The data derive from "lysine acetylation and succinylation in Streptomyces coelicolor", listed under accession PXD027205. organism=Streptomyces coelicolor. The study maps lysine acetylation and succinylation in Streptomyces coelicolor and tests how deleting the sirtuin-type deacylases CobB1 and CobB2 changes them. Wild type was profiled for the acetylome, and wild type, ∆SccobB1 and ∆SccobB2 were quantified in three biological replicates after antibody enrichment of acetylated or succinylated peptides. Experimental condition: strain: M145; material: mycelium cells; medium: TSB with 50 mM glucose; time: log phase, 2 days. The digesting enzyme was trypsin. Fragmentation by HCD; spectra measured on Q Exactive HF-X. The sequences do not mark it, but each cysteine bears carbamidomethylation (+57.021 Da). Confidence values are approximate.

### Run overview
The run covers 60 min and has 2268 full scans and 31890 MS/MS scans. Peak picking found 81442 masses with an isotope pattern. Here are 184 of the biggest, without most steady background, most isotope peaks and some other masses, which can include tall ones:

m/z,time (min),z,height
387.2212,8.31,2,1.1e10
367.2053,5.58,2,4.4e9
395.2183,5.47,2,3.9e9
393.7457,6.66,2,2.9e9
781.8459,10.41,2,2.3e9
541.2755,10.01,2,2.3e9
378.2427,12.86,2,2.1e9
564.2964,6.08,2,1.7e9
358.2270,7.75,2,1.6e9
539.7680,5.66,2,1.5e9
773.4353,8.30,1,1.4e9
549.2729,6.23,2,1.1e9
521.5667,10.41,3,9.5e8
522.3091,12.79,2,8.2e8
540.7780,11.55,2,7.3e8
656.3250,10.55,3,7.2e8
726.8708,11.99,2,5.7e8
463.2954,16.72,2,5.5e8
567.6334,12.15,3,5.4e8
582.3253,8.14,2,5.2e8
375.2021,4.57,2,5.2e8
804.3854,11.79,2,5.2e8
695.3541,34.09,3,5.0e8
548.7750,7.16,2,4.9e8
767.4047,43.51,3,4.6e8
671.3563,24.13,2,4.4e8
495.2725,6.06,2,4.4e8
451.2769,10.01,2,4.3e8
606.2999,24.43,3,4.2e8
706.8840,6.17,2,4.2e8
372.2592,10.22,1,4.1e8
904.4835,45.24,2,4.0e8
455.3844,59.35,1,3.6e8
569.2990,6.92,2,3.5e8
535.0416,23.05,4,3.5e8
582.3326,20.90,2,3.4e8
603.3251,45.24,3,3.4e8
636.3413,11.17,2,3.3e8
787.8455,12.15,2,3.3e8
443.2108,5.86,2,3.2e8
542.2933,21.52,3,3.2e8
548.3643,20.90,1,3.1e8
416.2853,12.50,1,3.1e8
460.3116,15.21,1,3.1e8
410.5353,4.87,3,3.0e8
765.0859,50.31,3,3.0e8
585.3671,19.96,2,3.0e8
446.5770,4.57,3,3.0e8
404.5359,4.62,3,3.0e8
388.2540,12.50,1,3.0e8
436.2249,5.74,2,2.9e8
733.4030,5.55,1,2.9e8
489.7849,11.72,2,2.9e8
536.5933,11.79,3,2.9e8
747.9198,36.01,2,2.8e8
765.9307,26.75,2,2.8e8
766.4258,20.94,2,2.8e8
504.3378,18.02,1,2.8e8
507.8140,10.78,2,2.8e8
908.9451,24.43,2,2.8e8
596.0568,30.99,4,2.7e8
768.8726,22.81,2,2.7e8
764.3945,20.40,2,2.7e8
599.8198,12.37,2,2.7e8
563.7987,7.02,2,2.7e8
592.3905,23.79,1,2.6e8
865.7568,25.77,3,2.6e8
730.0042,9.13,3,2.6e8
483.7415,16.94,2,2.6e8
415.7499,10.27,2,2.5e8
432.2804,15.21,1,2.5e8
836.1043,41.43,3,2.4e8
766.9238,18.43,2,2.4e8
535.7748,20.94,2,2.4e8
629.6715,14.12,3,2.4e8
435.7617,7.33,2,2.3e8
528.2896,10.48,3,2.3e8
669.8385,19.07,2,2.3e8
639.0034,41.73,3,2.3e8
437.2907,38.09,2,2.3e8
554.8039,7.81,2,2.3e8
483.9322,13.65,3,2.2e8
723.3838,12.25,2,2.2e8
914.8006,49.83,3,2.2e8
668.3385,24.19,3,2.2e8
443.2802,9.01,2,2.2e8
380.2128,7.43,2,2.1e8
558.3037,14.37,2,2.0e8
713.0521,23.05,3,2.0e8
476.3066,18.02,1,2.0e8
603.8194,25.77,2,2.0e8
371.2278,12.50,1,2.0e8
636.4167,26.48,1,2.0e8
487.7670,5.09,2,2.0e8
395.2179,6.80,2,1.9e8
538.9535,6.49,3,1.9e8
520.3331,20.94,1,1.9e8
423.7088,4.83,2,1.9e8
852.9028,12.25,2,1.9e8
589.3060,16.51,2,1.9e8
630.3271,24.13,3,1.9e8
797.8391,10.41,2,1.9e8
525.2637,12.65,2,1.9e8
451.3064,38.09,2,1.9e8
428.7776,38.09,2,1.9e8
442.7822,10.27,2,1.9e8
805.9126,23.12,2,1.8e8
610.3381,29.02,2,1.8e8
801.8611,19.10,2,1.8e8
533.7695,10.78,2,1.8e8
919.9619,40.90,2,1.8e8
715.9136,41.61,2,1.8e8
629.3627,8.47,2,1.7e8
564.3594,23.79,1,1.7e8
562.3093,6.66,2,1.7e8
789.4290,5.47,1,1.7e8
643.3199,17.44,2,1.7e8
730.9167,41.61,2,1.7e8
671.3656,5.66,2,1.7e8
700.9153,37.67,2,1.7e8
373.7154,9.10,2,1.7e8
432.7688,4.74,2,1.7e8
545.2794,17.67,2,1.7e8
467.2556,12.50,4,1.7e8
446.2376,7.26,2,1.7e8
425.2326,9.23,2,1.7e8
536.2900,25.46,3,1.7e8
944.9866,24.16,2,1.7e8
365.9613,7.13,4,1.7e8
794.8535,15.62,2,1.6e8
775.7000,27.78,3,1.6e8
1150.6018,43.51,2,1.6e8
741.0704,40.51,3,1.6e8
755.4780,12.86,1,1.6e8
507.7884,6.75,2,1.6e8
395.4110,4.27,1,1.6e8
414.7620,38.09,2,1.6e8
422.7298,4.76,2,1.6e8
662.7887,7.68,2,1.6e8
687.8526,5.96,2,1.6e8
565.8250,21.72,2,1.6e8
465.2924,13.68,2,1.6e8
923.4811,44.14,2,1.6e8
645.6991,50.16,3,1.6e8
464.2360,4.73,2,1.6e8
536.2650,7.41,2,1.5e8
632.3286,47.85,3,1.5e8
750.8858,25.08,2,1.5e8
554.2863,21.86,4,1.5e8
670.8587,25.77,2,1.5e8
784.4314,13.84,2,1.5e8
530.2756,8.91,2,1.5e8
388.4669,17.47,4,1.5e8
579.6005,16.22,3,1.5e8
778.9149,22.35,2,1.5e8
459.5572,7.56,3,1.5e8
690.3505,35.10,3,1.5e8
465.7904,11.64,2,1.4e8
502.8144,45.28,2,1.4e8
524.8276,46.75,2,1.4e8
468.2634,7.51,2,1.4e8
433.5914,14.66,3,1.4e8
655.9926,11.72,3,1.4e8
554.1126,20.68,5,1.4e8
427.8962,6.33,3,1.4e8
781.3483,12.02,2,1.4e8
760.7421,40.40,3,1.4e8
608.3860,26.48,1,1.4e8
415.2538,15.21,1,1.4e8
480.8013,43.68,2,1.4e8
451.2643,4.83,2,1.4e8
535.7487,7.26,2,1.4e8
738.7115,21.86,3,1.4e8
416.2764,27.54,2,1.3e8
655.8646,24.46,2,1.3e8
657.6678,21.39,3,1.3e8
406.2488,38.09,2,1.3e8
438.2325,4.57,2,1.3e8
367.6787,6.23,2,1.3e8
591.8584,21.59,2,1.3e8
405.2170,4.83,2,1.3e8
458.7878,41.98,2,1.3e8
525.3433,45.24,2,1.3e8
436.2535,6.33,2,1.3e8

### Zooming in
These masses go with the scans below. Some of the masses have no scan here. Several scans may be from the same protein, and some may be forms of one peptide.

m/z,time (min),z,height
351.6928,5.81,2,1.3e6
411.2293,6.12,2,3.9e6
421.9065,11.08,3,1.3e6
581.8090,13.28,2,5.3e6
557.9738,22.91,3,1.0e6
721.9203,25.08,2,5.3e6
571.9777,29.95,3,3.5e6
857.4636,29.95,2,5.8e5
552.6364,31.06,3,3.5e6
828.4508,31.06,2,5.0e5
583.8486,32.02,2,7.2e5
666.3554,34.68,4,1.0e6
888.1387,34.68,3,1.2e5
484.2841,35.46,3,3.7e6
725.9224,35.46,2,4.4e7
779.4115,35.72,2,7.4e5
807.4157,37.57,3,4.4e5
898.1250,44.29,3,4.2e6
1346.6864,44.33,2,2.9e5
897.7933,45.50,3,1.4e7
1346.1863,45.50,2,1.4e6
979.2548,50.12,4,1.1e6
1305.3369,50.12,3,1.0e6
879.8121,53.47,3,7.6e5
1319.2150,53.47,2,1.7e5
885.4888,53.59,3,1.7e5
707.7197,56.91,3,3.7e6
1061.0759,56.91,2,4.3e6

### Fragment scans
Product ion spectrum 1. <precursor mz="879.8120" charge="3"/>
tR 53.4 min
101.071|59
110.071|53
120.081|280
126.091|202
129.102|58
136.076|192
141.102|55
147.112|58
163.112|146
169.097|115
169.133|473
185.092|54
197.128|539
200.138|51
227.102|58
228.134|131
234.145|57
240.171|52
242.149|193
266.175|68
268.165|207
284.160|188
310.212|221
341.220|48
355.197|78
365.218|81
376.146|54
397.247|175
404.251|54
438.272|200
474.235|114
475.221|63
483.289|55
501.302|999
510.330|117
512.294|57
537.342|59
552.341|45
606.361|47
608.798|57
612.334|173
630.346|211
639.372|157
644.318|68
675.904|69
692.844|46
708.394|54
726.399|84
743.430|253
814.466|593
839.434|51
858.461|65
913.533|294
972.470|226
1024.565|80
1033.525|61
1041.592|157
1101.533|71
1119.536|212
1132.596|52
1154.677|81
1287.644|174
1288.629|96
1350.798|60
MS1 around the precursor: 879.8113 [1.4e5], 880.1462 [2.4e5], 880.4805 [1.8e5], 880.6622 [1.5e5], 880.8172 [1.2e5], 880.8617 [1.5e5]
Best candidate: SPVILESMDFPAPVIQVAIEPK[Acetyl]SK (very high)
Protein: Elongation factor G 1 (fusA, P40173)
Labelled peaks: 101.07 imm Q, 120.08 imm F, 126.09 imm K(ac)-NH3, 129.10 y1-H2O, 141.10 PA-CO internal, 147.11 y1, 169.10 PA internal, 169.13 PV-CO internal, 185.09 b2, 197.13 PV internal, 200.14 QV-CO internal, 227.10 EP internal, 228.13 QV internal, 234.15 y2, 240.17 PK[Acetyl]-CO internal, 242.15 y4-H2O++, 268.17 PK[Acetyl] internal, 284.16 b3, 310.21 PVI internal, 341.22 VIQ internal, 355.20 PK[Acetyl]S internal, 365.22 PAPV internal, 397.25 b4, 404.25 y3, 438.27 PVIQ internal, 483.29 y4-H2O, 501.30 y4, 510.33 b5, 512.29 y9-H2O++, 537.34 PVIQV internal, 552.34 PVILE internal, 606.36 PAPVIQ internal, 612.33 y5-H2O, 630.35 y5, 639.37 b6, 675.90 y12++, 708.39 b7-H2O, 726.40 b7, 743.43 y6, 814.47 y7, 839.43 b8-H2O, 913.53 y8, 972.47 b9, 1024.57 y9-NH3, 1041.59 y9, 1101.53 b10-H2O, 1119.54 b10, 1154.68 y10, 1350.80 y12

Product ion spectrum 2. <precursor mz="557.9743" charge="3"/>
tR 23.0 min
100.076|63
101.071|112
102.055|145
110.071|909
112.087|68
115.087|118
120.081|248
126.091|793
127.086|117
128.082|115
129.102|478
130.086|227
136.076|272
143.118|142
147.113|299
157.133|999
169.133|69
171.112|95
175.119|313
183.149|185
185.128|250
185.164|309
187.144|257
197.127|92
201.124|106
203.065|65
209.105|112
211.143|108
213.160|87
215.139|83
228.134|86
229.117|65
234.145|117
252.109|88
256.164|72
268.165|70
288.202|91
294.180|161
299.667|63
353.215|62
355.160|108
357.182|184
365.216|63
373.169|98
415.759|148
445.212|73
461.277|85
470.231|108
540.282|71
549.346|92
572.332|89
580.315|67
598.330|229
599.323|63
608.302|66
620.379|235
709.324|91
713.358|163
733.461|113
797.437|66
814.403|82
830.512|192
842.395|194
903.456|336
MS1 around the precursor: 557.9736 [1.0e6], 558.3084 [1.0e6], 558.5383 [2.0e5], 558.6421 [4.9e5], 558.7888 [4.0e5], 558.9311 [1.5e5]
Best candidate: RKPSEDEPLAALAFK (very high)
Protein: Elongation factor G 1 (fusA, P40173)
Labelled peaks: 102.06 imm E, 112.09 imm R-NH3, 120.08 imm F, 129.10 y1-H2O, 130.09 y1-NH3, 147.11 y1, 256.16 LAA internal, 294.18 y2, 299.67 b5++, 353.22 PLAA internal, 357.18 b6++, 365.22 y3, 415.76 y8++, 461.28 y4-NH3, 470.23 b8++, 549.35 y5, 580.32 b5-H2O, 598.33 b5, 620.38 y6, 713.36 b6, 733.46 y7, 814.40 a7, 830.51 y8, 842.40 b7

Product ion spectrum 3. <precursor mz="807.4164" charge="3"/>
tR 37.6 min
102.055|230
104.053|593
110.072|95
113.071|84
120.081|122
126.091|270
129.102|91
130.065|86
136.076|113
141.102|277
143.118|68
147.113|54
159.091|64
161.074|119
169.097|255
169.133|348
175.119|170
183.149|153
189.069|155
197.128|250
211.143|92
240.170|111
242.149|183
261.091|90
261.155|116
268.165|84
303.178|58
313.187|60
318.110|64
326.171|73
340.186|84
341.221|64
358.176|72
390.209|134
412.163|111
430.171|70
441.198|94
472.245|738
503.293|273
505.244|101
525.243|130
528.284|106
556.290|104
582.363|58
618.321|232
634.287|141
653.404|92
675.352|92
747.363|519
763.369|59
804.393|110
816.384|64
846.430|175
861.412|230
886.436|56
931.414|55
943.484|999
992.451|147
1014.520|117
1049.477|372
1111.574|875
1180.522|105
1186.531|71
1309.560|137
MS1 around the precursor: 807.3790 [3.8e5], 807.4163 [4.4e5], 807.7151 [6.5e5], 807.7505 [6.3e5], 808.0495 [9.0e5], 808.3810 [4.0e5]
Best candidate: AK[Acetyl]VQIAIEPIEGGDASYEFVNK (high)
Protein: Elongation factor G 1 (fusA, P40173)
Labelled peaks: 102.06 imm E, 120.08 imm F, 126.09 imm K(ac)-NH3, 129.10 y1-H2O, 136.08 imm Y, 143.12 imm K(ac), 147.11 y1, 242.15 b2, 261.16 y2, 341.22 b3, 582.36 b5, 618.32 y5-H2O, 653.40 b6, 763.37 y14++, 886.44 y7, 1186.53 y11

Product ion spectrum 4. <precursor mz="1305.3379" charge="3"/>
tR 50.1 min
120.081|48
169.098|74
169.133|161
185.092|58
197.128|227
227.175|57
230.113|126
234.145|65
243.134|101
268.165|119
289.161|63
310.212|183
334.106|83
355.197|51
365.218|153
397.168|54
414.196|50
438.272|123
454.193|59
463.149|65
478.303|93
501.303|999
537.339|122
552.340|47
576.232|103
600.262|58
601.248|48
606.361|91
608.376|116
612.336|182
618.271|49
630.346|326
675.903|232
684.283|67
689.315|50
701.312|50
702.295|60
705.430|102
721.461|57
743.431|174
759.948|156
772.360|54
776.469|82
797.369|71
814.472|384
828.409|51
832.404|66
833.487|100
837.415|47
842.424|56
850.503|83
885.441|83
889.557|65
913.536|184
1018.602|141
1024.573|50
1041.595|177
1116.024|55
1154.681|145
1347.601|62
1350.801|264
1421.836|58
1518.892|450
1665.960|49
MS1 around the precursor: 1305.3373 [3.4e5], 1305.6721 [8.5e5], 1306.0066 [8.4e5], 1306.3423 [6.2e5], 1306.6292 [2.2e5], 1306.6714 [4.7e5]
Against scan 1, this peptide measures about 1276.58 Da heavier. Shared peaks include that scan's y5, y6, y7, y8, y9, y10, y12 and y12++.
Best candidate: QTTTGETLSDDKSPVILESMDFPAPVIQVAIEPK[Acetyl]SK (high)
Protein: Elongation factor G 1 (fusA, P40173)
Labelled peaks: 120.08 imm F, 169.10 PA internal, 169.13 PV-CO internal, 185.09 SP internal, 197.13 PV internal, 227.18 IL internal, 230.11 b2, 234.15 y2, 243.13 LE internal, 268.17 PK[Acetyl] internal, 310.21 PVI internal, 334.11 SMD internal, 355.20 PK[Acetyl]S internal, 365.22 PAPV internal, 414.20 b4-H2O, 438.27 PVIQ internal, 463.15 ESMD internal, 478.30 PAPVI internal, 501.30 y4, 537.34 PVIQV internal, 552.34 PVILE internal, 600.26 b6-H2O, 601.25 b6-NH3, 606.36 PAPVIQ internal, 608.38 PVIQVA internal, 612.34 y5-H2O, 618.27 b6, 630.35 y5, 675.90 y12++, 701.31 b7-H2O, 702.30 b7-NH3, 743.43 y6, 759.95 y14++, 772.36 b15-NH3++, 814.47 y7, 828.41 b16-H2O++, 832.40 b8, 833.49 y15++, 837.42 b16++, 885.44 b17-NH3++, 913.54 y8, 1024.57 y9-NH3, 1041.60 y9, 1116.02 b21-H2O++, 1154.68 y10, 1347.60 b13-NH3, 1350.80 y12, 1421.84 y13, 1518.89 y14, 1665.96 y15

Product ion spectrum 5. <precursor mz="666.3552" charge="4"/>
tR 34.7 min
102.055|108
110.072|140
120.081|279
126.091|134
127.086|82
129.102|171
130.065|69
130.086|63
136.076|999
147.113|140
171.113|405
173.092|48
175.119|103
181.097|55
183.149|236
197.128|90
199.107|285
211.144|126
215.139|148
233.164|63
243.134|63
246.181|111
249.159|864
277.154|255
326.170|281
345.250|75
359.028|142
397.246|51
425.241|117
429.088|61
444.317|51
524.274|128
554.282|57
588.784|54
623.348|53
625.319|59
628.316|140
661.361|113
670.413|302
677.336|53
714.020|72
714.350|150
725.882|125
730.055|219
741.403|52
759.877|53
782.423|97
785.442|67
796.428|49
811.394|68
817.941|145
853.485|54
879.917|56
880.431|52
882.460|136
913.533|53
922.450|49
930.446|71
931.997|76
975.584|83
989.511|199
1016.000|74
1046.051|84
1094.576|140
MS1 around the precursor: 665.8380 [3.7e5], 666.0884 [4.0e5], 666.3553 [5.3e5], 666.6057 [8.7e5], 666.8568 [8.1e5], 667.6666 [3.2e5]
Best candidate: YLPTPLDVEAIEGHDVKDPEVVVK (very high)
Protein: Elongation factor G 1 (fusA, P40173)
Labelled peaks: 102.06 imm E, 110.07 imm H, 129.10 y1-H2O, 130.09 y1-NH3, 136.08 imm Y, 147.11 y1, 171.11 PT-CO internal, 181.10 PT-H2O internal, 183.15 LP-CO internal, 199.11 PT internal, 211.14 LP internal, 215.14 IE-CO internal, 243.13 IE internal, 246.18 y2, 249.16 a2, 277.15 b2, 326.17 PLD internal, 345.25 y3, 425.24 PLDV internal, 444.32 y4, 524.27 PTPLD internal, 554.28 PLDVE internal, 625.32 PLDVEA internal, 661.36 y12++, 670.41 y6, 725.88 y13++, 730.06 y20+++, 782.42 y14++, 785.44 y7, 817.94 y15++, 882.46 y16++, 913.53 y8, 932.00 y17++, 989.51 y18++, 1046.05 y19++, 1094.58 y20++

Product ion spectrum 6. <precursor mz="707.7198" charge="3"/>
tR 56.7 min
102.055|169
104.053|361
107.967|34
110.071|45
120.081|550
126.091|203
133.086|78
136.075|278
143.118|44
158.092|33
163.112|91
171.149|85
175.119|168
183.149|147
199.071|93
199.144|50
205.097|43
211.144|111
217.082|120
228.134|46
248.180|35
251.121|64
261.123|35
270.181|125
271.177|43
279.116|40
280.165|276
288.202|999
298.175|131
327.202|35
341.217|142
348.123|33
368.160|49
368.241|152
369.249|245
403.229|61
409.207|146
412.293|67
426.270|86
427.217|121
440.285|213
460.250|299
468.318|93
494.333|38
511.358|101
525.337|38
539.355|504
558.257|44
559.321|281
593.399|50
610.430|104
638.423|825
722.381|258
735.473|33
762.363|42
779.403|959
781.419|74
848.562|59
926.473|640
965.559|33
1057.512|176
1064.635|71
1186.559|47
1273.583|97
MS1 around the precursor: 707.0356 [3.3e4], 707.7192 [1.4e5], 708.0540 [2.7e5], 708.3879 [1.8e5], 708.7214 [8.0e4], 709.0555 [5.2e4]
Best candidate: VVK[Acetyl]GLVPLSEMFGYVGDLR (very high)
Protein: Elongation factor G 1 (fusA, P40173)
Labelled peaks: 102.06 imm E, 104.05 imm M, 120.08 imm F, 126.09 imm K(ac)-NH3, 136.08 imm Y, 143.12 imm K(ac), 158.09 y1-NH3, 171.15 a2, 175.12 y1, 183.15 PL-CO internal, 199.07 SE-H2O internal, 199.14 b2, 205.10 FG internal, 211.14 PL internal, 217.08 SE internal, 228.13 K[Acetyl]G internal, 251.12 MF-CO internal, 270.18 b5++, 271.18 y2-NH3, 279.12 MF internal, 280.17 y5++, 288.20 y2, 298.18 PLS internal, 327.20 VK[Acetyl]G internal, 341.22 K[Acetyl]GL internal, 348.12 SEM internal, 368.16 FGY internal, 368.24 b7++, 369.25 b3, 403.23 y3, 426.27 b4, 427.22 PLSE internal, 440.29 VK[Acetyl]GL internal, 460.25 y4, 511.36 a5, 539.36 b5, 558.26 PLSEM internal, 559.32 y5, 610.43 a6, 638.42 b6, 722.38 y6, 735.47 b7, 779.40 y7, 848.56 b8, 926.47 y8, 1057.51 y9, 1064.64 b10, 1186.56 y10, 1273.58 y11

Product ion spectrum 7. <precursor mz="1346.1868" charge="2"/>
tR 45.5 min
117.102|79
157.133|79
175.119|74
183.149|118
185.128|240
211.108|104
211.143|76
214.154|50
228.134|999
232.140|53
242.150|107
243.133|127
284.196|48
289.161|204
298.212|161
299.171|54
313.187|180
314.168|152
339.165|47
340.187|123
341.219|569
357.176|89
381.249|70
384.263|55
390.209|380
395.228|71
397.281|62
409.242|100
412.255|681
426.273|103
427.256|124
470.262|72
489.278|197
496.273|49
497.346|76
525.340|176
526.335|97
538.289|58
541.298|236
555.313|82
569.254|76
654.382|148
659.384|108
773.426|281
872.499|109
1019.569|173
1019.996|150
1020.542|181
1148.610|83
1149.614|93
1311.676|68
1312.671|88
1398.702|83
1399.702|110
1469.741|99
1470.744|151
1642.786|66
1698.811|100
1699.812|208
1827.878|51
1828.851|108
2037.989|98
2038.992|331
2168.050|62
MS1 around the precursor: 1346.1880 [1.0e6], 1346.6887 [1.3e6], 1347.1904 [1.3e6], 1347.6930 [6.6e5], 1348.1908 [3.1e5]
Best candidate: VQIAIEPIEGGDASYEFVNK[Acetyl]VTGGR (very high)
Protein: Elongation factor G 1 (fusA, P40173)
Labelled peaks: 157.13 IA-CO internal, 175.12 y1, 183.15 PI-CO internal, 185.13 IA internal, 211.11 b2-NH3, 211.14 PI internal, 214.15 QI-CO internal, 228.13 b2, 232.14 y2, 242.15 QI internal, 243.13 IE internal, 289.16 y3, 298.21 IAI internal, 313.19 QIA internal, 340.19 IEP internal, 341.22 b3, 357.18 IEGG internal, 384.26 a4, 390.21 y4, 395.23 b4-NH3, 412.26 b4, 426.27 QIAI internal, 427.26 IAIE internal, 489.28 y5, 497.35 a5, 525.34 b5, 569.25 PIEGGD internal, 654.38 b6, 659.38 y6, 773.43 y7, 872.50 y8, 1019.57 y9, 1148.61 y10, 1149.61 y10 isotope, 1311.68 y11, 1312.67 y11 isotope, 1398.70 y12, 1399.70 y12 isotope, 1469.74 y13, 1470.74 y13 isotope, 1698.81 y16, 2037.99 y19

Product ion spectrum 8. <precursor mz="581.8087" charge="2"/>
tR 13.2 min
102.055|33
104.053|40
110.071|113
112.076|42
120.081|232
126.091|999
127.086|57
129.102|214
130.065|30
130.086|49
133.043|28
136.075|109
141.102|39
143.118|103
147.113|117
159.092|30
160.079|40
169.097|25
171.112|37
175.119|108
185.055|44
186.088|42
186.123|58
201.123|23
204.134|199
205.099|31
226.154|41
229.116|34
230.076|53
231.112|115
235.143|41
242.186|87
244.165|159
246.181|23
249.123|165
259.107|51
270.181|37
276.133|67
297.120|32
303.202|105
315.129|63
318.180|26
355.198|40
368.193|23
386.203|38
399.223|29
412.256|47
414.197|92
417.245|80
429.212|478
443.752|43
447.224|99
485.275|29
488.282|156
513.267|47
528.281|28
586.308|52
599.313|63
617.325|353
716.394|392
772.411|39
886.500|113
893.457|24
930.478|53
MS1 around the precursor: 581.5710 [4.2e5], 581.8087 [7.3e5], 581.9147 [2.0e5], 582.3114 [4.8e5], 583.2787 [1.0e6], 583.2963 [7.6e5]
Best candidate: EFK[Acetyl]VEANVGK (very high)
Protein: Elongation factor G 1 (fusA, P40173)
Labelled peaks: 102.06 a1, 120.08 imm F, 126.09 imm K(ac)-NH3, 129.10 y1-H2O, 130.09 y1-NH3, 143.12 imm K(ac), 147.11 y1, 186.09 AN internal, 186.12 y2-H2O, 201.12 VE-CO internal, 204.13 y2, 229.12 VE internal, 242.19 K[Acetyl]V-CO internal, 249.12 a2, 259.11 b2-H2O, 270.18 K[Acetyl]V internal, 297.12 EAN-H2O internal, 303.20 y3, 315.13 EAN internal, 318.18 FK[Acetyl] internal, 399.22 K[Acetyl]VE internal, 414.20 VEAN internal, 417.25 y4, 429.21 b3-H2O, 443.75 y8++, 447.22 b3, 488.28 y5, 528.28 b4-H2O, 599.31 y6-H2O, 617.33 y6, 716.39 y7, 886.50 y8

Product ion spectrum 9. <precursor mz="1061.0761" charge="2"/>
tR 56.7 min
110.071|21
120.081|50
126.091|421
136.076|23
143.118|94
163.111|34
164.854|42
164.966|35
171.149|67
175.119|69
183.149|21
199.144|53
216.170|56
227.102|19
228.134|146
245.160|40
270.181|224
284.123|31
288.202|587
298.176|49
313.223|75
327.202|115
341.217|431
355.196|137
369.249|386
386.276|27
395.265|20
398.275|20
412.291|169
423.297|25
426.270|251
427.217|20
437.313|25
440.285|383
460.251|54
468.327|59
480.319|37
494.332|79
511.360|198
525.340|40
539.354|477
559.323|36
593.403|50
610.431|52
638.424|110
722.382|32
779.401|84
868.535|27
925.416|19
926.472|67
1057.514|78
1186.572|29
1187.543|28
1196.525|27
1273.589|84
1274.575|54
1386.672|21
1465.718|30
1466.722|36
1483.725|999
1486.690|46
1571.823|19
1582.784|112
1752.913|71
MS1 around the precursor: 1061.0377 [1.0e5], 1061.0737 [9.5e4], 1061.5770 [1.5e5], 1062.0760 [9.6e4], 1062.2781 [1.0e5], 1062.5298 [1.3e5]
Same neutral mass as scan 6, in a different charge state and at about the same time. Shared peaks include that scan's y2, y4, y5, y6, y7, y8, y9 and y11.
Best candidate: VVK[Acetyl]GLVPLSEMFGYVGDLR (very high)
Protein: Elongation factor G 1 (fusA, P40173)
Labelled peaks: 120.08 imm F, 126.09 imm K(ac)-NH3, 136.08 imm Y, 143.12 imm K(ac), 171.15 a2, 175.12 y1, 199.14 b2, 228.13 K[Acetyl]G internal, 270.18 VK[Acetyl] internal, 288.20 y2, 298.18 PLS internal, 327.20 VK[Acetyl]G internal, 341.22 K[Acetyl]GL internal, 369.25 b3, 398.28 a4, 423.30 LVPL internal, 426.27 b4, 427.22 PLSE internal, 440.29 VK[Acetyl]GL internal, 460.25 y4, 511.36 a5, 539.35 b5, 559.32 y5, 610.43 a6, 638.42 b6, 722.38 y6, 779.40 y7, 926.47 y8, 1057.51 y9, 1273.59 y11, 1386.67 y12, 1465.72 y13-H2O, 1466.72 y13-H2O isotope, 1483.73 y13, 1582.78 y14, 1752.91 y16

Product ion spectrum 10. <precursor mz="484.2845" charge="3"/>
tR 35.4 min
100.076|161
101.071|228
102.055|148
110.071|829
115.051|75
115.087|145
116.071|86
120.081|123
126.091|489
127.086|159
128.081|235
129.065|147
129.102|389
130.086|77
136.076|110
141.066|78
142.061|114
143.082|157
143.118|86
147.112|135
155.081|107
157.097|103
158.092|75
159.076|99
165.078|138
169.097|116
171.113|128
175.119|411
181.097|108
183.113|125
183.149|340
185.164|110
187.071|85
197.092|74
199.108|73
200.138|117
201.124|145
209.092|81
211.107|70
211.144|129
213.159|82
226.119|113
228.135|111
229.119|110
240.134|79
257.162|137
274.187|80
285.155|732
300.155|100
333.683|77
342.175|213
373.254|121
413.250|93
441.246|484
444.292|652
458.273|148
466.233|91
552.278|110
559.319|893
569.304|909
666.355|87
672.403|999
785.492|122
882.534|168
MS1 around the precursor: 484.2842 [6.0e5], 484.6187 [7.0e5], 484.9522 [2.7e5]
Best candidate: NK[Acetyl]GVQPLLDAVVR (very high)
Protein: Elongation factor G 1 (fusA, P40173)
Labelled peaks: 101.07 imm Q, 126.09 imm K(ac)-NH3, 129.10 GV-CO internal, 143.08 b2++, 143.12 imm K(ac), 157.10 GV internal, 158.09 y1-NH3, 159.08 DA-CO internal, 171.11 AV internal, 175.12 y1, 183.15 PL-CO internal, 187.07 DA internal, 200.14 K[Acetyl]G-CO internal, 201.12 LD-CO internal, 211.14 PL internal, 226.12 QP internal, 228.14 K[Acetyl]G internal, 229.12 LD internal, 257.16 a2, 274.19 y2, 285.16 b2, 300.16 LDA internal, 333.68 b6++, 342.18 b3, 373.25 y3, 413.25 a4, 441.25 b4, 444.29 y4, 552.28 b5-NH3, 559.32 y5, 569.30 b5, 666.36 b6, 672.40 y6, 785.49 y7, 882.53 y8

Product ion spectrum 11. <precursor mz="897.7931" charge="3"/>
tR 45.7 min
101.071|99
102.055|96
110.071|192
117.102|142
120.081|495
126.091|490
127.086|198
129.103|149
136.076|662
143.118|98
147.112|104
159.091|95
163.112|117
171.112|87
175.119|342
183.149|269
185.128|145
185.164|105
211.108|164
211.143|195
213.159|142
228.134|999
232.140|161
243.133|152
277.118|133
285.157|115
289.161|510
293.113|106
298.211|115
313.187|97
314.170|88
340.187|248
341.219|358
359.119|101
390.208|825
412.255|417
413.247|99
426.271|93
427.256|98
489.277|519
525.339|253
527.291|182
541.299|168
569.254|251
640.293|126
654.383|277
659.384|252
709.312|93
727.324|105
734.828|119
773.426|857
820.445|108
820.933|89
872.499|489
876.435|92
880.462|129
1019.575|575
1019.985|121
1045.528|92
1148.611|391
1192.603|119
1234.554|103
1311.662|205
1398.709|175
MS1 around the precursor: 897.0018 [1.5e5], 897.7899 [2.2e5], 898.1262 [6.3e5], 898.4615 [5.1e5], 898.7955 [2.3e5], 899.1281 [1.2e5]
Same neutral mass as scan 7, in a different charge state and at about the same time. Recurring here: that scan's y5, y6, y7, y8, y9, y10, y11 and y12.
Best candidate: VQIAIEPIEGGDASYEFVNK[Acetyl]VTGGR (very high)
Protein: Elongation factor G 1 (fusA, P40173)
Labelled peaks: 101.07 imm Q, 102.06 imm E, 120.08 imm F, 126.09 imm K(ac)-NH3, 136.08 imm Y, 143.12 imm K(ac), 175.12 y1, 183.15 PI-CO internal, 185.13 IA internal, 211.11 b2-NH3, 211.14 PI internal, 228.13 b2, 232.14 y2, 243.13 IE internal, 277.12 EF internal, 285.16 NK[Acetyl] internal, 289.16 y3, 293.11 YE internal, 298.21 IAI internal, 313.19 QIA internal, 314.17 AIE internal, 340.19 IEP internal, 341.22 b3, 359.12 EGGD internal, 390.21 y4, 412.26 b4, 426.27 QIAI internal, 427.26 IAIE internal, 489.28 y5, 525.34 b5, 569.25 PIEGGD internal, 654.38 b6, 659.38 y6, 773.43 y7, 872.50 y8, 1019.58 y9, 1148.61 y10, 1311.66 y11, 1398.71 y12

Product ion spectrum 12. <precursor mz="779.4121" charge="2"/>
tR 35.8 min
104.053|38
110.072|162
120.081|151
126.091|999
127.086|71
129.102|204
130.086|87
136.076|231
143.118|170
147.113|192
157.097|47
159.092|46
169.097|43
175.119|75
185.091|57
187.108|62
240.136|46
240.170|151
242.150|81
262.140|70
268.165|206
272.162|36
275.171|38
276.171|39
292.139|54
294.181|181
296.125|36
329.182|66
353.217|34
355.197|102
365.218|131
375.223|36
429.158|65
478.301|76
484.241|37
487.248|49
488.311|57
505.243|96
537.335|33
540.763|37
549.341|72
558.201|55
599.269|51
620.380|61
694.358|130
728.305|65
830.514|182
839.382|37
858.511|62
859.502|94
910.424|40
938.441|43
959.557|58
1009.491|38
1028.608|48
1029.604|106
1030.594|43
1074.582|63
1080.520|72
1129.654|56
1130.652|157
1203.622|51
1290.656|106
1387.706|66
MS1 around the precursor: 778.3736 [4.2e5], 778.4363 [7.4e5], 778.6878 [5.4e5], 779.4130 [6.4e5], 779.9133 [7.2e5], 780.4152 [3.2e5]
Against scan 2, this peptide measures about 114.09 Da lighter. Shared peaks include that scan's y1, y2, y3, y5, y6 and y8. Moved by the same mass: that scan's b5 to 484.24 (b4 here), b6 to 599.27 (b5 here), b7 to 728.31 (b6 here).
Best candidate: K[Acetyl]PSEDEPLAALAFK (very high)
Protein: Elongation factor G 1 (fusA, P40173)
Labelled peaks: 120.08 imm F, 126.09 imm K(ac)-NH3, 129.10 y1-H2O, 130.09 y1-NH3, 143.12 a1, 147.11 y1, 157.10 PS-CO internal, 185.09 PS internal, 240.17 a2, 268.17 b2, 276.17 y2-H2O, 294.18 y2, 353.22 PLAA internal, 355.20 b3, 365.22 y3, 429.16 PSED internal, 478.30 y4, 484.24 b4, 505.24 b9++, 537.34 PLAALA internal, 540.76 b10++, 549.34 y5, 558.20 PSEDE internal, 599.27 b5, 620.38 y6, 694.36 y13++, 728.31 b6, 830.51 y8, 938.44 b8, 959.56 y9, 1009.49 b9, 1074.58 y10, 1080.52 b10, 1203.62 y11, 1290.66 y12, 1387.71 y13

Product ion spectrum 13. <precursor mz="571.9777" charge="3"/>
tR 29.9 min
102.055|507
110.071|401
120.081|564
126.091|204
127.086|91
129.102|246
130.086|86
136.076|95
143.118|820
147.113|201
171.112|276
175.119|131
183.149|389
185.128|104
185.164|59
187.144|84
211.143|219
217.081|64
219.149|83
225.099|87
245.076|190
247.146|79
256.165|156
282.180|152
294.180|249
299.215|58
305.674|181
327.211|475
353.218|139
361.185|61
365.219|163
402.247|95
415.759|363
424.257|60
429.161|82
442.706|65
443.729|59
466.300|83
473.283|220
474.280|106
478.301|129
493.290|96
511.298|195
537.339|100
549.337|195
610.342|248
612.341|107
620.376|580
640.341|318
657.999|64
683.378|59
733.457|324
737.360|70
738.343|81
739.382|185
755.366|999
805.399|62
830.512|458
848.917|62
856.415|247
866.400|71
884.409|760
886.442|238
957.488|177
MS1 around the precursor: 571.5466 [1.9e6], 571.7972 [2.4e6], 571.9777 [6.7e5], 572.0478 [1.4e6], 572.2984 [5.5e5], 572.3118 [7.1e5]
Relative to scan 2, this peptide measures about 42.01 Da heavier. Recurring here: that scan's y1, y2, y3, y5, y6, y7, y8 and y8++. Shifted by that mass: scan 2's b5 to 640.34, b6 to 755.37, b7 to 884.41.
Best candidate: RK[Acetyl]PSEDEPLAALAFK (very high)
Protein: Elongation factor G 1 (fusA, P40173)
Labelled peaks: 102.06 imm E, 120.08 imm F, 126.09 imm K(ac)-NH3, 129.10 y1-H2O, 130.09 y1-NH3, 143.12 imm K(ac), 147.11 y1, 183.15 PL-CO internal, 185.13 LA internal, 211.14 PL internal, 217.08 SE internal, 245.08 ED internal, 247.15 b4-H2O++, 256.17 LAA internal, 282.18 PLA internal, 294.18 y2, 299.22 a2, 327.21 b2, 353.22 PLAA internal, 365.22 y3, 415.76 y8++, 429.16 PSED internal, 442.71 b7++, 466.30 PLAAL internal, 478.30 y4, 493.29 b4-H2O, 511.30 b4, 537.34 PLAALA internal, 549.34 y5, 612.34 a5, 620.38 y6, 640.34 b5, 733.46 y7, 737.36 b6-H2O, 738.34 b6-NH3, 755.37 b6, 830.51 y8, 856.42 a7, 866.40 b7-H2O, 884.41 b7

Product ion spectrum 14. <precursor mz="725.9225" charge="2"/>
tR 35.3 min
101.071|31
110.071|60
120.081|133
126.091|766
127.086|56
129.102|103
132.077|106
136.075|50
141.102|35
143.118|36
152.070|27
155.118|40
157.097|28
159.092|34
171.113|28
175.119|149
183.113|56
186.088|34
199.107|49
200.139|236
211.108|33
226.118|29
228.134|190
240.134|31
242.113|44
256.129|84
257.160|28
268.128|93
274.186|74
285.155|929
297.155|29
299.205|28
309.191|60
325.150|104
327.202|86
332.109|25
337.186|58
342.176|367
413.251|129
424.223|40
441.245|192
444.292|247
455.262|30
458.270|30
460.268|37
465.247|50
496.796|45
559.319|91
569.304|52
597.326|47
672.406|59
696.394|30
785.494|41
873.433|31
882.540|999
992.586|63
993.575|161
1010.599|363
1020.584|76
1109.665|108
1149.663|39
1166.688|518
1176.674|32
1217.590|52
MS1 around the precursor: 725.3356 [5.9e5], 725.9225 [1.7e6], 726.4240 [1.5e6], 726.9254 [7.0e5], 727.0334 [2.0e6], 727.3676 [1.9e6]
The same neutral mass as scan 10, in a different charge state and at about the same time. Recurring here: scan 10's b5, y1, y2, y4, y5, y6, y7 and y8.
Best candidate: NK[Acetyl]GVQPLLDAVVR (very high)
Protein: Elongation factor G 1 (fusA, P40173)
Labelled peaks: 101.07 imm Q, 126.09 imm K(ac)-NH3, 129.10 GV-CO internal, 143.12 imm K(ac), 157.10 GV internal, 171.11 AV internal, 175.12 y1, 200.14 K[Acetyl]G-CO internal, 226.12 QP internal, 228.13 K[Acetyl]G internal, 257.16 a2, 268.13 b2-NH3, 274.19 y2, 285.16 b2, 325.15 b3-NH3, 327.20 K[Acetyl]GV internal, 342.18 b3, 413.25 a4, 424.22 b4-NH3, 441.25 b4, 444.29 y4, 455.26 K[Acetyl]GVQ internal, 496.80 y9-H2O++, 559.32 y5, 569.30 b5, 672.41 y6, 785.49 y7, 882.54 y8, 992.59 y9-H2O, 993.58 y9-NH3, 1010.60 y9, 1109.67 y10, 1149.66 y11-NH3, 1166.69 y11

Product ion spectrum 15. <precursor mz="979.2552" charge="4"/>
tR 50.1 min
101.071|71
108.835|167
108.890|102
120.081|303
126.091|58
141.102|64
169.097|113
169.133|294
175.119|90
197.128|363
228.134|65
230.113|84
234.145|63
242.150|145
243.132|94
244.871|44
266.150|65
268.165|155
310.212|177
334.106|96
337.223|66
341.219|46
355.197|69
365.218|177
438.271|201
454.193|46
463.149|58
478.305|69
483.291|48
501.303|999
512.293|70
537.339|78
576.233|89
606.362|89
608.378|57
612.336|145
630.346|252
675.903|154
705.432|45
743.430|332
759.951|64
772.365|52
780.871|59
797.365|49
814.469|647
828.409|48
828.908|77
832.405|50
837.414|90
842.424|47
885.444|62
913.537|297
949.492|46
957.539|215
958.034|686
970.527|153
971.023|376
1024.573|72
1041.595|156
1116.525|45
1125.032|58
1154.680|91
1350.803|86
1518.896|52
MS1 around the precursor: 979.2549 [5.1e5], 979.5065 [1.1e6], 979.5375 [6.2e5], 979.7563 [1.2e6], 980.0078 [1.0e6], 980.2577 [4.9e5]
The same neutral mass as scan 4, at another charge and at about the same time. Recurring here: that scan's y7, y8, y9, y10, y12, y12++, y14 and y14++.
Best candidate: QTTTGETLSDDKSPVILESMDFPAPVIQVAIEPK[Acetyl]SK (high)
Protein: Elongation factor G 1 (fusA, P40173)
Labelled peaks: 101.07 a1, 120.08 imm F, 126.09 imm K(ac)-NH3, 141.10 PA-CO internal, 169.10 PA internal, 169.13 PV-CO internal, 197.13 PV internal, 228.13 QV internal, 230.11 b2, 234.15 y2, 242.15 y4-H2O++, 243.13 LE internal, 266.15 PAP internal, 268.17 PK[Acetyl] internal, 310.21 PVI internal, 334.11 SMD internal, 341.22 VIQ internal, 355.20 PK[Acetyl]S internal, 365.22 PAPV internal, 438.27 PVIQ internal, 463.15 ESMD internal, 478.31 PAPVI internal, 483.29 y4-H2O, 501.30 y4, 512.29 y9-H2O++, 537.34 PVIQV internal, 606.36 PAPVIQ internal, 608.38 PVIQVA internal, 612.34 y5-H2O, 630.35 y5, 675.90 y12++, 743.43 y6, 759.95 y14++, 772.37 b15-NH3++, 780.87 b15++, 814.47 y7, 828.41 b16-H2O++, 828.91 b16-NH3++, 832.41 b8, 837.41 b16++, 885.44 b17-NH3++, 913.54 y8, 1024.57 y9-NH3, 1041.60 y9, 1116.53 b21-NH3++, 1125.03 b21++, 1154.68 y10, 1350.80 y12, 1518.90 y14

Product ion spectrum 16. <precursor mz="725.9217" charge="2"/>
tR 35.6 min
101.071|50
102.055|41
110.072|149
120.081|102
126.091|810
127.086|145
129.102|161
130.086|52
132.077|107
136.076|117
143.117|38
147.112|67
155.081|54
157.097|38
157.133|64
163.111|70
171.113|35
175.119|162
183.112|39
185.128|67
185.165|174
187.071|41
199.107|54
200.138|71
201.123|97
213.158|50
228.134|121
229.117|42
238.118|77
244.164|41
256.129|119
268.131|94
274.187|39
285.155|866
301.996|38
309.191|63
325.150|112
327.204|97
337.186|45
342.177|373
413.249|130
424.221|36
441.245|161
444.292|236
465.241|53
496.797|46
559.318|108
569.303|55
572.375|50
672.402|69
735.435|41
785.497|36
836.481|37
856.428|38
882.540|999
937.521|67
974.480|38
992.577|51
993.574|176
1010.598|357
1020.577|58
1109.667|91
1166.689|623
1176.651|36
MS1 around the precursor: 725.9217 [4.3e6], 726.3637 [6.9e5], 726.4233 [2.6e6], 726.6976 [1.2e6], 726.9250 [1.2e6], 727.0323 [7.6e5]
Same precursor as scan 14 and at about the same time. Recurring here: scan 14's y2, y4, y5, y6, y8, y9, y10 and y11.
Best candidate: NK[Acetyl]GVQPLLDAVVR (very high)
Protein: Elongation factor G 1 (fusA, P40173)
Labelled peaks: 101.07 imm Q, 126.09 imm K(ac)-NH3, 129.10 GV-CO internal, 143.12 imm K(ac), 157.10 GV internal, 171.11 AV internal, 175.12 y1, 187.07 DA internal, 200.14 K[Acetyl]G-CO internal, 201.12 LD-CO internal, 228.13 K[Acetyl]G internal, 229.12 LD internal, 268.13 b2-NH3, 274.19 y2, 285.16 b2, 325.15 b3-NH3, 327.20 K[Acetyl]GV internal, 342.18 b3, 413.25 a4, 424.22 b4-NH3, 441.25 b4, 444.29 y4, 496.80 y9-H2O++, 559.32 y5, 569.30 b5, 672.40 y6, 882.54 y8, 993.57 y9-NH3, 1010.60 y9, 1109.67 y10, 1166.69 y11

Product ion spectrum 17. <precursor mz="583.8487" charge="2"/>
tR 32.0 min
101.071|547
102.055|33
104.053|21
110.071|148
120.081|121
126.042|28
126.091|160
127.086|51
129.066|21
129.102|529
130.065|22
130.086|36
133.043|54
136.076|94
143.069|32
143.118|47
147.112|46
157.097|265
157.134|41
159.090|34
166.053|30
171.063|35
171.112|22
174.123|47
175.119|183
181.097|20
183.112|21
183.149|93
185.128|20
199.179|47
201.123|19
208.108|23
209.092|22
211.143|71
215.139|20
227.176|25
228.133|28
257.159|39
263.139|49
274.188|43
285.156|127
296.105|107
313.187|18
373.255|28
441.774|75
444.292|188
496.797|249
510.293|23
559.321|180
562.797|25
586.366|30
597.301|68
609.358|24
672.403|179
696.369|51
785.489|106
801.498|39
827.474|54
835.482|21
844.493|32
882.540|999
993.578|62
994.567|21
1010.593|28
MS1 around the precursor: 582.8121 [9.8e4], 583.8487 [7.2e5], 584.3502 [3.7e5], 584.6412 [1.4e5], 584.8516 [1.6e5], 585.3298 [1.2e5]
Relative to scan 16, the neutral mass is about 284.15 Da lighter. Recurring here: scan 16's y1, y2, y4, y5, y6, y8 and y9. Shifted by that mass: that scan's b4 to 157.10 (b2 here), b5 to 285.16 (b3 here).
Best candidate: GVQPLLDAVVR (very high)
Protein: Elongation factor G 1 (fusA, P40173)
Labelled peaks: 101.07 imm Q, 129.10 a2, 143.12 AV-CO internal, 157.10 b2, 171.11 AV internal, 175.12 y1, 183.15 PL-CO internal, 199.18 LL-CO internal, 211.14 PL internal, 227.18 LL internal, 228.13 VQ internal, 257.16 a3, 274.19 y2, 285.16 b3, 373.26 y3, 441.77 y8++, 444.29 y4, 496.80 y9-H2O++, 510.29 PLLDA internal, 559.32 y5, 609.36 PLLDAV internal, 672.40 y6, 785.49 y7, 882.54 y8, 993.58 y9-NH3, 1010.59 y9

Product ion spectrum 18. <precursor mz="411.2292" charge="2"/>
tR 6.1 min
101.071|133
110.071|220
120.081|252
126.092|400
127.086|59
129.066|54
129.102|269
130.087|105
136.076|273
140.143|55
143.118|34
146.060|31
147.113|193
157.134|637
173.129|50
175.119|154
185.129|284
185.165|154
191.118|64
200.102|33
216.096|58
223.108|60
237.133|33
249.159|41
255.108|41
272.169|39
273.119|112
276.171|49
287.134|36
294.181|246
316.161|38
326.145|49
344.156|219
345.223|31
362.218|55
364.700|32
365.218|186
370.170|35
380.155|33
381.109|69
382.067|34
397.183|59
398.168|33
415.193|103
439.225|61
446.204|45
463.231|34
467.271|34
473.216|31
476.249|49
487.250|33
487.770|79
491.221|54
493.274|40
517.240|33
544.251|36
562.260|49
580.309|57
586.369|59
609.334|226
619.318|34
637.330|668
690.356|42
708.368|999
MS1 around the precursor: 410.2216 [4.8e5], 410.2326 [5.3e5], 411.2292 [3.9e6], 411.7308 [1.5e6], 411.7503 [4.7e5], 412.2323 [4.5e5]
Best candidate: IAGSQAFK (very high)
Protein: Elongation factor G 1 (fusA, P40173)
Labelled peaks: 101.07 imm Q, 120.08 imm F, 129.07 AG internal, 129.10 y1-H2O, 130.09 y1-NH3, 147.11 y1, 157.13 a2, 185.13 b2, 200.10 QA internal, 216.10 SQ internal, 255.11 GSQ-H2O internal, 273.12 GSQ internal, 276.17 y2-H2O, 287.13 SQA internal, 294.18 y2, 344.16 AGSQ internal, 365.22 y3, 439.23 b5-H2O, 476.25 y4-NH3, 493.27 y4, 580.31 y5, 619.32 y6-H2O, 637.33 y6, 690.36 y7-H2O, 708.37 y7

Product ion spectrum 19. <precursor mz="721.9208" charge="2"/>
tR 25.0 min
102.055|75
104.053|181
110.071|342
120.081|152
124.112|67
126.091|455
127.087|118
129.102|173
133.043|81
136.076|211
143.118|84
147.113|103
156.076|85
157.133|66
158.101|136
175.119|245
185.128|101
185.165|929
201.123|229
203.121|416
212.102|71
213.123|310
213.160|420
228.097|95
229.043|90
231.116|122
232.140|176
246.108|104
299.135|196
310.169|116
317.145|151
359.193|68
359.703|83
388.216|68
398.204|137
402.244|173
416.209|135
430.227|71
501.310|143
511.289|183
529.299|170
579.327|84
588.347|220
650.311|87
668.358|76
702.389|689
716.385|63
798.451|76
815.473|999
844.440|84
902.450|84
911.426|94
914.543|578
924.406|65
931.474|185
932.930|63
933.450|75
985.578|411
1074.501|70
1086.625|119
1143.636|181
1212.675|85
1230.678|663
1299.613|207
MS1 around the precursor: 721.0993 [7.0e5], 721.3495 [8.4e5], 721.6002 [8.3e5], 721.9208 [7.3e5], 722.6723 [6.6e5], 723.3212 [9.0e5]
Best candidate: LVSGTAVLNSVK[Acetyl]GR (very high)
Protein: Elongation factor G 1 (fusA, P40173)
Labelled peaks: 126.09 imm K(ac)-NH3, 143.12 imm K(ac), 175.12 y1, 185.17 a2, 213.16 b2, 228.10 SGT-H2O internal, 232.14 y2, 246.11 SGT internal, 317.15 SGTA internal, 402.24 y3, 501.31 y4, 511.29 b6-H2O, 529.30 b6, 588.35 y5, 702.39 y6, 798.45 y7-NH3, 815.47 y7, 914.54 y8, 985.58 y9, 1086.63 y10, 1143.64 y11, 1212.68 y12-H2O, 1230.68 y12

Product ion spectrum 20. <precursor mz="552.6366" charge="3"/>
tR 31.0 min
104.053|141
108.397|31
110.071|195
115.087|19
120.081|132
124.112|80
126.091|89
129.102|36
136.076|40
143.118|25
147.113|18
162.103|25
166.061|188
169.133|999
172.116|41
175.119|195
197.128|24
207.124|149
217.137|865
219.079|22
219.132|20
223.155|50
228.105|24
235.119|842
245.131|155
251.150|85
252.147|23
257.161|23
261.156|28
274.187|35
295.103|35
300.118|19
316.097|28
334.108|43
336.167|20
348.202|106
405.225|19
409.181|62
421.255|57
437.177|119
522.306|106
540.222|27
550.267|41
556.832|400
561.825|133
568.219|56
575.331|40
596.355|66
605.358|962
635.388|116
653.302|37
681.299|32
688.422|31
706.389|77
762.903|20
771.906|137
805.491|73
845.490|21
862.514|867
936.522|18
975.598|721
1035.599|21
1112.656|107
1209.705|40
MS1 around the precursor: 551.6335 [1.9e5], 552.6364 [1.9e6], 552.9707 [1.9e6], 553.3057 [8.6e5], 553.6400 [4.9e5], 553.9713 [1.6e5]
Best candidate: IMSDPHLGK[Acetyl]LTFVR (very high)
Protein: Elongation factor G 1 (fusA, P40173)
Labelled peaks: 104.05 imm M, 110.07 imm H, 120.08 imm F, 126.09 imm K(ac)-NH3, 143.12 imm K(ac), 175.12 y1, 207.12 PH-CO internal, 217.14 a2, 219.08 MS internal, 223.16 HL-CO internal, 235.12 PH internal, 245.13 b2, 251.15 HL internal, 257.16 y2-NH3, 274.19 y2, 300.12 SDP internal, 316.10 MSD-H2O internal, 334.11 MSD internal, 348.20 PHL internal, 405.23 PHLG internal, 421.26 y3, 437.18 SDPH internal, 522.31 y4, 556.83 y9++, 575.33 PHLGK[Acetyl] internal, 596.36 y10-H2O++, 605.36 y10++, 635.39 y5, 653.30 a6, 681.30 b6, 706.39 y12++, 762.90 y13-H2O++, 771.91 y13++, 805.49 y6, 845.49 y7-NH3, 862.51 y7, 975.60 y8, 1112.66 y9, 1209.71 y10

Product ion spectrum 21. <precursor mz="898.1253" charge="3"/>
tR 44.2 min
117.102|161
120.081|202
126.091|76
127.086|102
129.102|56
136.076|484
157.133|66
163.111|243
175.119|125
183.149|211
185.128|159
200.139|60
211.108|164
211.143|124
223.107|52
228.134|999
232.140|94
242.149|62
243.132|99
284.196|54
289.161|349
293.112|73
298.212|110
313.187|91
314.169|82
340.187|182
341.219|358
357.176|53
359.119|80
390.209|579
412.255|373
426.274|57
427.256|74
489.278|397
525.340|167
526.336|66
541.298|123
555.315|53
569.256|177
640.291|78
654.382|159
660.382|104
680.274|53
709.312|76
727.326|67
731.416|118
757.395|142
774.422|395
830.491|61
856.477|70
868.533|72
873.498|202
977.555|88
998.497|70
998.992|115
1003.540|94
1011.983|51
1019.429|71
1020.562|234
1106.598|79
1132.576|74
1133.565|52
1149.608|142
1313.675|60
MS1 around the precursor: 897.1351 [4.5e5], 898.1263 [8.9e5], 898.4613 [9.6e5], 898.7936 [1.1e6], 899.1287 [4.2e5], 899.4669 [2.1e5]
Compared with scan 7, the neutral mass is about 1.00 Da heavier. The peaks in common include scan 7's b4, b5, b6, y1, y2, y3, y4 and y5. Moved by the same mass: scan 7's y6 to 660.38, y7 to 774.42, y8 to 873.50, y9 to 1020.56, y10 to 1149.61.
Best candidate: VQIAIEPIEGGDASYEFVNK[Carbamyl]VTGGR (high)
Protein: Elongation factor G 1 (fusA, P40173)
Labelled peaks: 120.08 imm F, 136.08 imm Y, 157.13 IA-CO internal, 175.12 y1, 183.15 PI-CO internal, 185.13 IA internal, 200.14 a2, 211.11 b2-NH3, 211.14 PI internal, 228.13 b2, 232.14 y2, 242.15 QI internal, 243.13 IE internal, 289.16 y3, 293.11 YE internal, 298.21 IAI internal, 313.19 QIA internal, 314.17 AIE internal, 340.19 IEP internal, 341.22 b3, 357.18 IEGG internal, 359.12 EGGD internal, 390.21 y4, 412.26 b4, 426.27 QIAI internal, 427.26 IAIE internal, 489.28 y5, 525.34 b5, 569.26 PIEGGD internal, 654.38 b6, 660.38 y6, 757.40 y7-NH3, 774.42 y7, 873.50 y8, 1003.54 y9-NH3, 1020.56 y9, 1132.58 y10-NH3, 1149.61 y10

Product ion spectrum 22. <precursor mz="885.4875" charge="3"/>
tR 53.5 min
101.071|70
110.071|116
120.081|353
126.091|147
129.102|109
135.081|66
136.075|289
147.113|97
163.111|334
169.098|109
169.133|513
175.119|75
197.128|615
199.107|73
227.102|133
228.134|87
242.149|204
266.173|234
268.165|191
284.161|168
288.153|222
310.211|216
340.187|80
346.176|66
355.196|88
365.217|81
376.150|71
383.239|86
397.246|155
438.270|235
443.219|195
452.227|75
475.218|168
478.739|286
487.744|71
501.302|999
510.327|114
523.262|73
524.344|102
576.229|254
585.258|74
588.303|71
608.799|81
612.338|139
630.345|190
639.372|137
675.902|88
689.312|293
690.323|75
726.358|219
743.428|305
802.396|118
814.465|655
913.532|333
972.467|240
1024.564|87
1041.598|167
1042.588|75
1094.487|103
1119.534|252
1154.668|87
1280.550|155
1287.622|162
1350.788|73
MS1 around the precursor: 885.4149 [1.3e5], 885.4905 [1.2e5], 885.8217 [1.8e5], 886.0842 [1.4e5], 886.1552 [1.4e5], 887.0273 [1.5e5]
Best candidate: SPVILESMDFP[Oxidation]APVIQVAIEPK[Acetyl]SK as its M+1 isotope (low); or SPVILESM[Oxidation]DFPAPVIQVAIEPK[Acetyl]SK as its M+1 isotope (low); or SPVILESMDFPAP[Oxidation]VIQVAIEPK[Acetyl]SK as its M+1 isotope (very low)
Protein: Elongation factor G 1 (fusA, P40173)
Labelled peaks (best match): 101.07 imm Q, 120.08 imm F, 126.09 imm K(ac)-NH3, 129.10 y1-H2O, 147.11 y1, 169.10 AP internal, 169.13 PV-CO internal, 197.13 PV internal, 199.11 EP-CO internal, 227.10 EP internal, 228.13 QV internal, 242.15 y4-H2O++, 268.17 PK[Acetyl] internal, 284.16 b3, 310.21 PVI internal, 340.19 IEP internal, 355.20 PK[Acetyl]S internal, 376.15 DFP[Oxidation] internal, 397.25 b4, 438.27 PVIQ internal, 501.30 y4, 510.33 b5, 612.34 y5-H2O, 630.35 y5, 639.37 b6, 675.90 y12++, 743.43 y6, 814.47 y7, 913.53 y8, 972.47 b9, 1024.56 y9-NH3, 1041.60 y9, 1119.53 b10, 1154.67 y10, 1350.79 y12

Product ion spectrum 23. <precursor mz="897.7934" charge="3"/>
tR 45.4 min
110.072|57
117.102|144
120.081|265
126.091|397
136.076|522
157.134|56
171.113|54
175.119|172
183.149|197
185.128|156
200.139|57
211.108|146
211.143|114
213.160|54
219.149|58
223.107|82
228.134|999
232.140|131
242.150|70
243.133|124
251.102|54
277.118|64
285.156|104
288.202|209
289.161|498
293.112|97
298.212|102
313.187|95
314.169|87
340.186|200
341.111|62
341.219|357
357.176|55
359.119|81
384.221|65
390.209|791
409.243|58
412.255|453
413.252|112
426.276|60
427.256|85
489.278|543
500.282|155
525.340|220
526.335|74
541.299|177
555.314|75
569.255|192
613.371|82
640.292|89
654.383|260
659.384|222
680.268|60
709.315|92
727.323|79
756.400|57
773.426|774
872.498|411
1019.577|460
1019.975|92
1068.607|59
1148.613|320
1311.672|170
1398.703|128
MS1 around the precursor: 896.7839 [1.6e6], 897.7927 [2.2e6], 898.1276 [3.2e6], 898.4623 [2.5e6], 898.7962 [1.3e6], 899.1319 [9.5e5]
Same neutral mass as scan 7, at another charge and at about the same time. Recurring here: that scan's y4, y5, y6, y7, y8, y10, y11 and y12.
Best candidate: VQIAIEPIEGGDASYEFVNK[Acetyl]VTGGR (very high)
Protein: Elongation factor G 1 (fusA, P40173)
Labelled peaks: 120.08 imm F, 126.09 imm K(ac)-NH3, 136.08 imm Y, 157.13 IA-CO internal, 175.12 y1, 183.15 PI-CO internal, 185.13 IA internal, 200.14 a2, 211.11 b2-NH3, 211.14 PI internal, 223.11 SY-CO internal, 228.13 b2, 232.14 y2, 242.15 QI internal, 243.13 IE internal, 251.10 SY internal, 277.12 EF internal, 285.16 NK[Acetyl] internal, 289.16 y3, 293.11 YE internal, 298.21 IAI internal, 313.19 QIA internal, 314.17 AIE internal, 340.19 IEP internal, 341.22 b3, 357.18 IEGG internal, 359.12 EGGD internal, 390.21 y4, 412.26 b4, 427.26 IAIE internal, 489.28 y5, 525.34 b5, 569.26 PIEGGD internal, 654.38 b6, 659.38 y6, 756.40 y7-NH3, 773.43 y7, 872.50 y8, 1148.61 y10, 1311.67 y11, 1398.70 y12

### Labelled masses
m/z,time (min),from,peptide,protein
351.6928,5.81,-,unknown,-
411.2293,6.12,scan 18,IAGSQAFK,fusA
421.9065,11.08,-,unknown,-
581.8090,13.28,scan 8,EFK[Acetyl]VEANVGK,fusA
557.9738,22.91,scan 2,RKPSEDEPLAALAFK,fusA
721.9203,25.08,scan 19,LVSGTAVLNSVK[Acetyl]GR,fusA
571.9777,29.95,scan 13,RK[Acetyl]PSEDEPLAALAFK,fusA
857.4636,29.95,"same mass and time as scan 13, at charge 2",RK[Acetyl]PSEDEPLAALAFK,fusA
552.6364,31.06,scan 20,IMSDPHLGK[Acetyl]LTFVR,fusA
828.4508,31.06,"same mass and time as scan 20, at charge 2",IMSDPHLGK[Acetyl]LTFVR,fusA
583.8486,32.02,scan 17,GVQPLLDAVVR,fusA
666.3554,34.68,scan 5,YLPTPLDVEAIEGHDVKDPEVVVK,fusA
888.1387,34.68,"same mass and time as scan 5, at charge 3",YLPTPLDVEAIEGHDVKDPEVVVK,fusA
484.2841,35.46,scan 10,NK[Acetyl]GVQPLLDAVVR,fusA
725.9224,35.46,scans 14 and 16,NK[Acetyl]GVQPLLDAVVR,fusA
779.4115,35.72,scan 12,K[Acetyl]PSEDEPLAALAFK,fusA
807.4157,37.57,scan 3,AK[Acetyl]VQIAIEPIEGGDASYEFVNK,fusA
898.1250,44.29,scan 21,VQIAIEPIEGGDASYEFVNK[Carbamyl]VTGGR,fusA
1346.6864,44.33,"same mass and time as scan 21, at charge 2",VQIAIEPIEGGDASYEFVNK[Carbamyl]VTGGR,fusA
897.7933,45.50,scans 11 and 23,VQIAIEPIEGGDASYEFVNK[Acetyl]VTGGR,fusA
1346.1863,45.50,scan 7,VQIAIEPIEGGDASYEFVNK[Acetyl]VTGGR,fusA
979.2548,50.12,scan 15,QTTTGETLSDDKSPVILESMDFPAPVIQVAIEPK[Acetyl]SK,fusA
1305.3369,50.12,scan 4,QTTTGETLSDDKSPVILESMDFPAPVIQVAIEPK[Acetyl]SK,fusA
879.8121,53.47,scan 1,SPVILESMDFPAPVIQVAIEPK[Acetyl]SK,fusA
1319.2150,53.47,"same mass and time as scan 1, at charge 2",SPVILESMDFPAPVIQVAIEPK[Acetyl]SK,fusA
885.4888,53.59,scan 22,SPVILESMDFP[Oxidation]APVIQVAIEPK[Acetyl]SK as its M+1 isotope (site uncertain),fusA
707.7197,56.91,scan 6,VVK[Acetyl]GLVPLSEMFGYVGDLR,fusA
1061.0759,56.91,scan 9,VVK[Acetyl]GLVPLSEMFGYVGDLR,fusA

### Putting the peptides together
- Scans 1, 2, 3, 4, 5, 6, 7, 8, 9, 10, 11, 12, 13, 14, 15, 16, 17, 18, 19, 20, 21, 22 and 23: 14 peptides of Elongation factor G 1 (fusA, P40173). These scans cover residues 277-342, 348-361, 395-430, 481-490, 521-547, 598-605 and 656-674 of its 708 residues.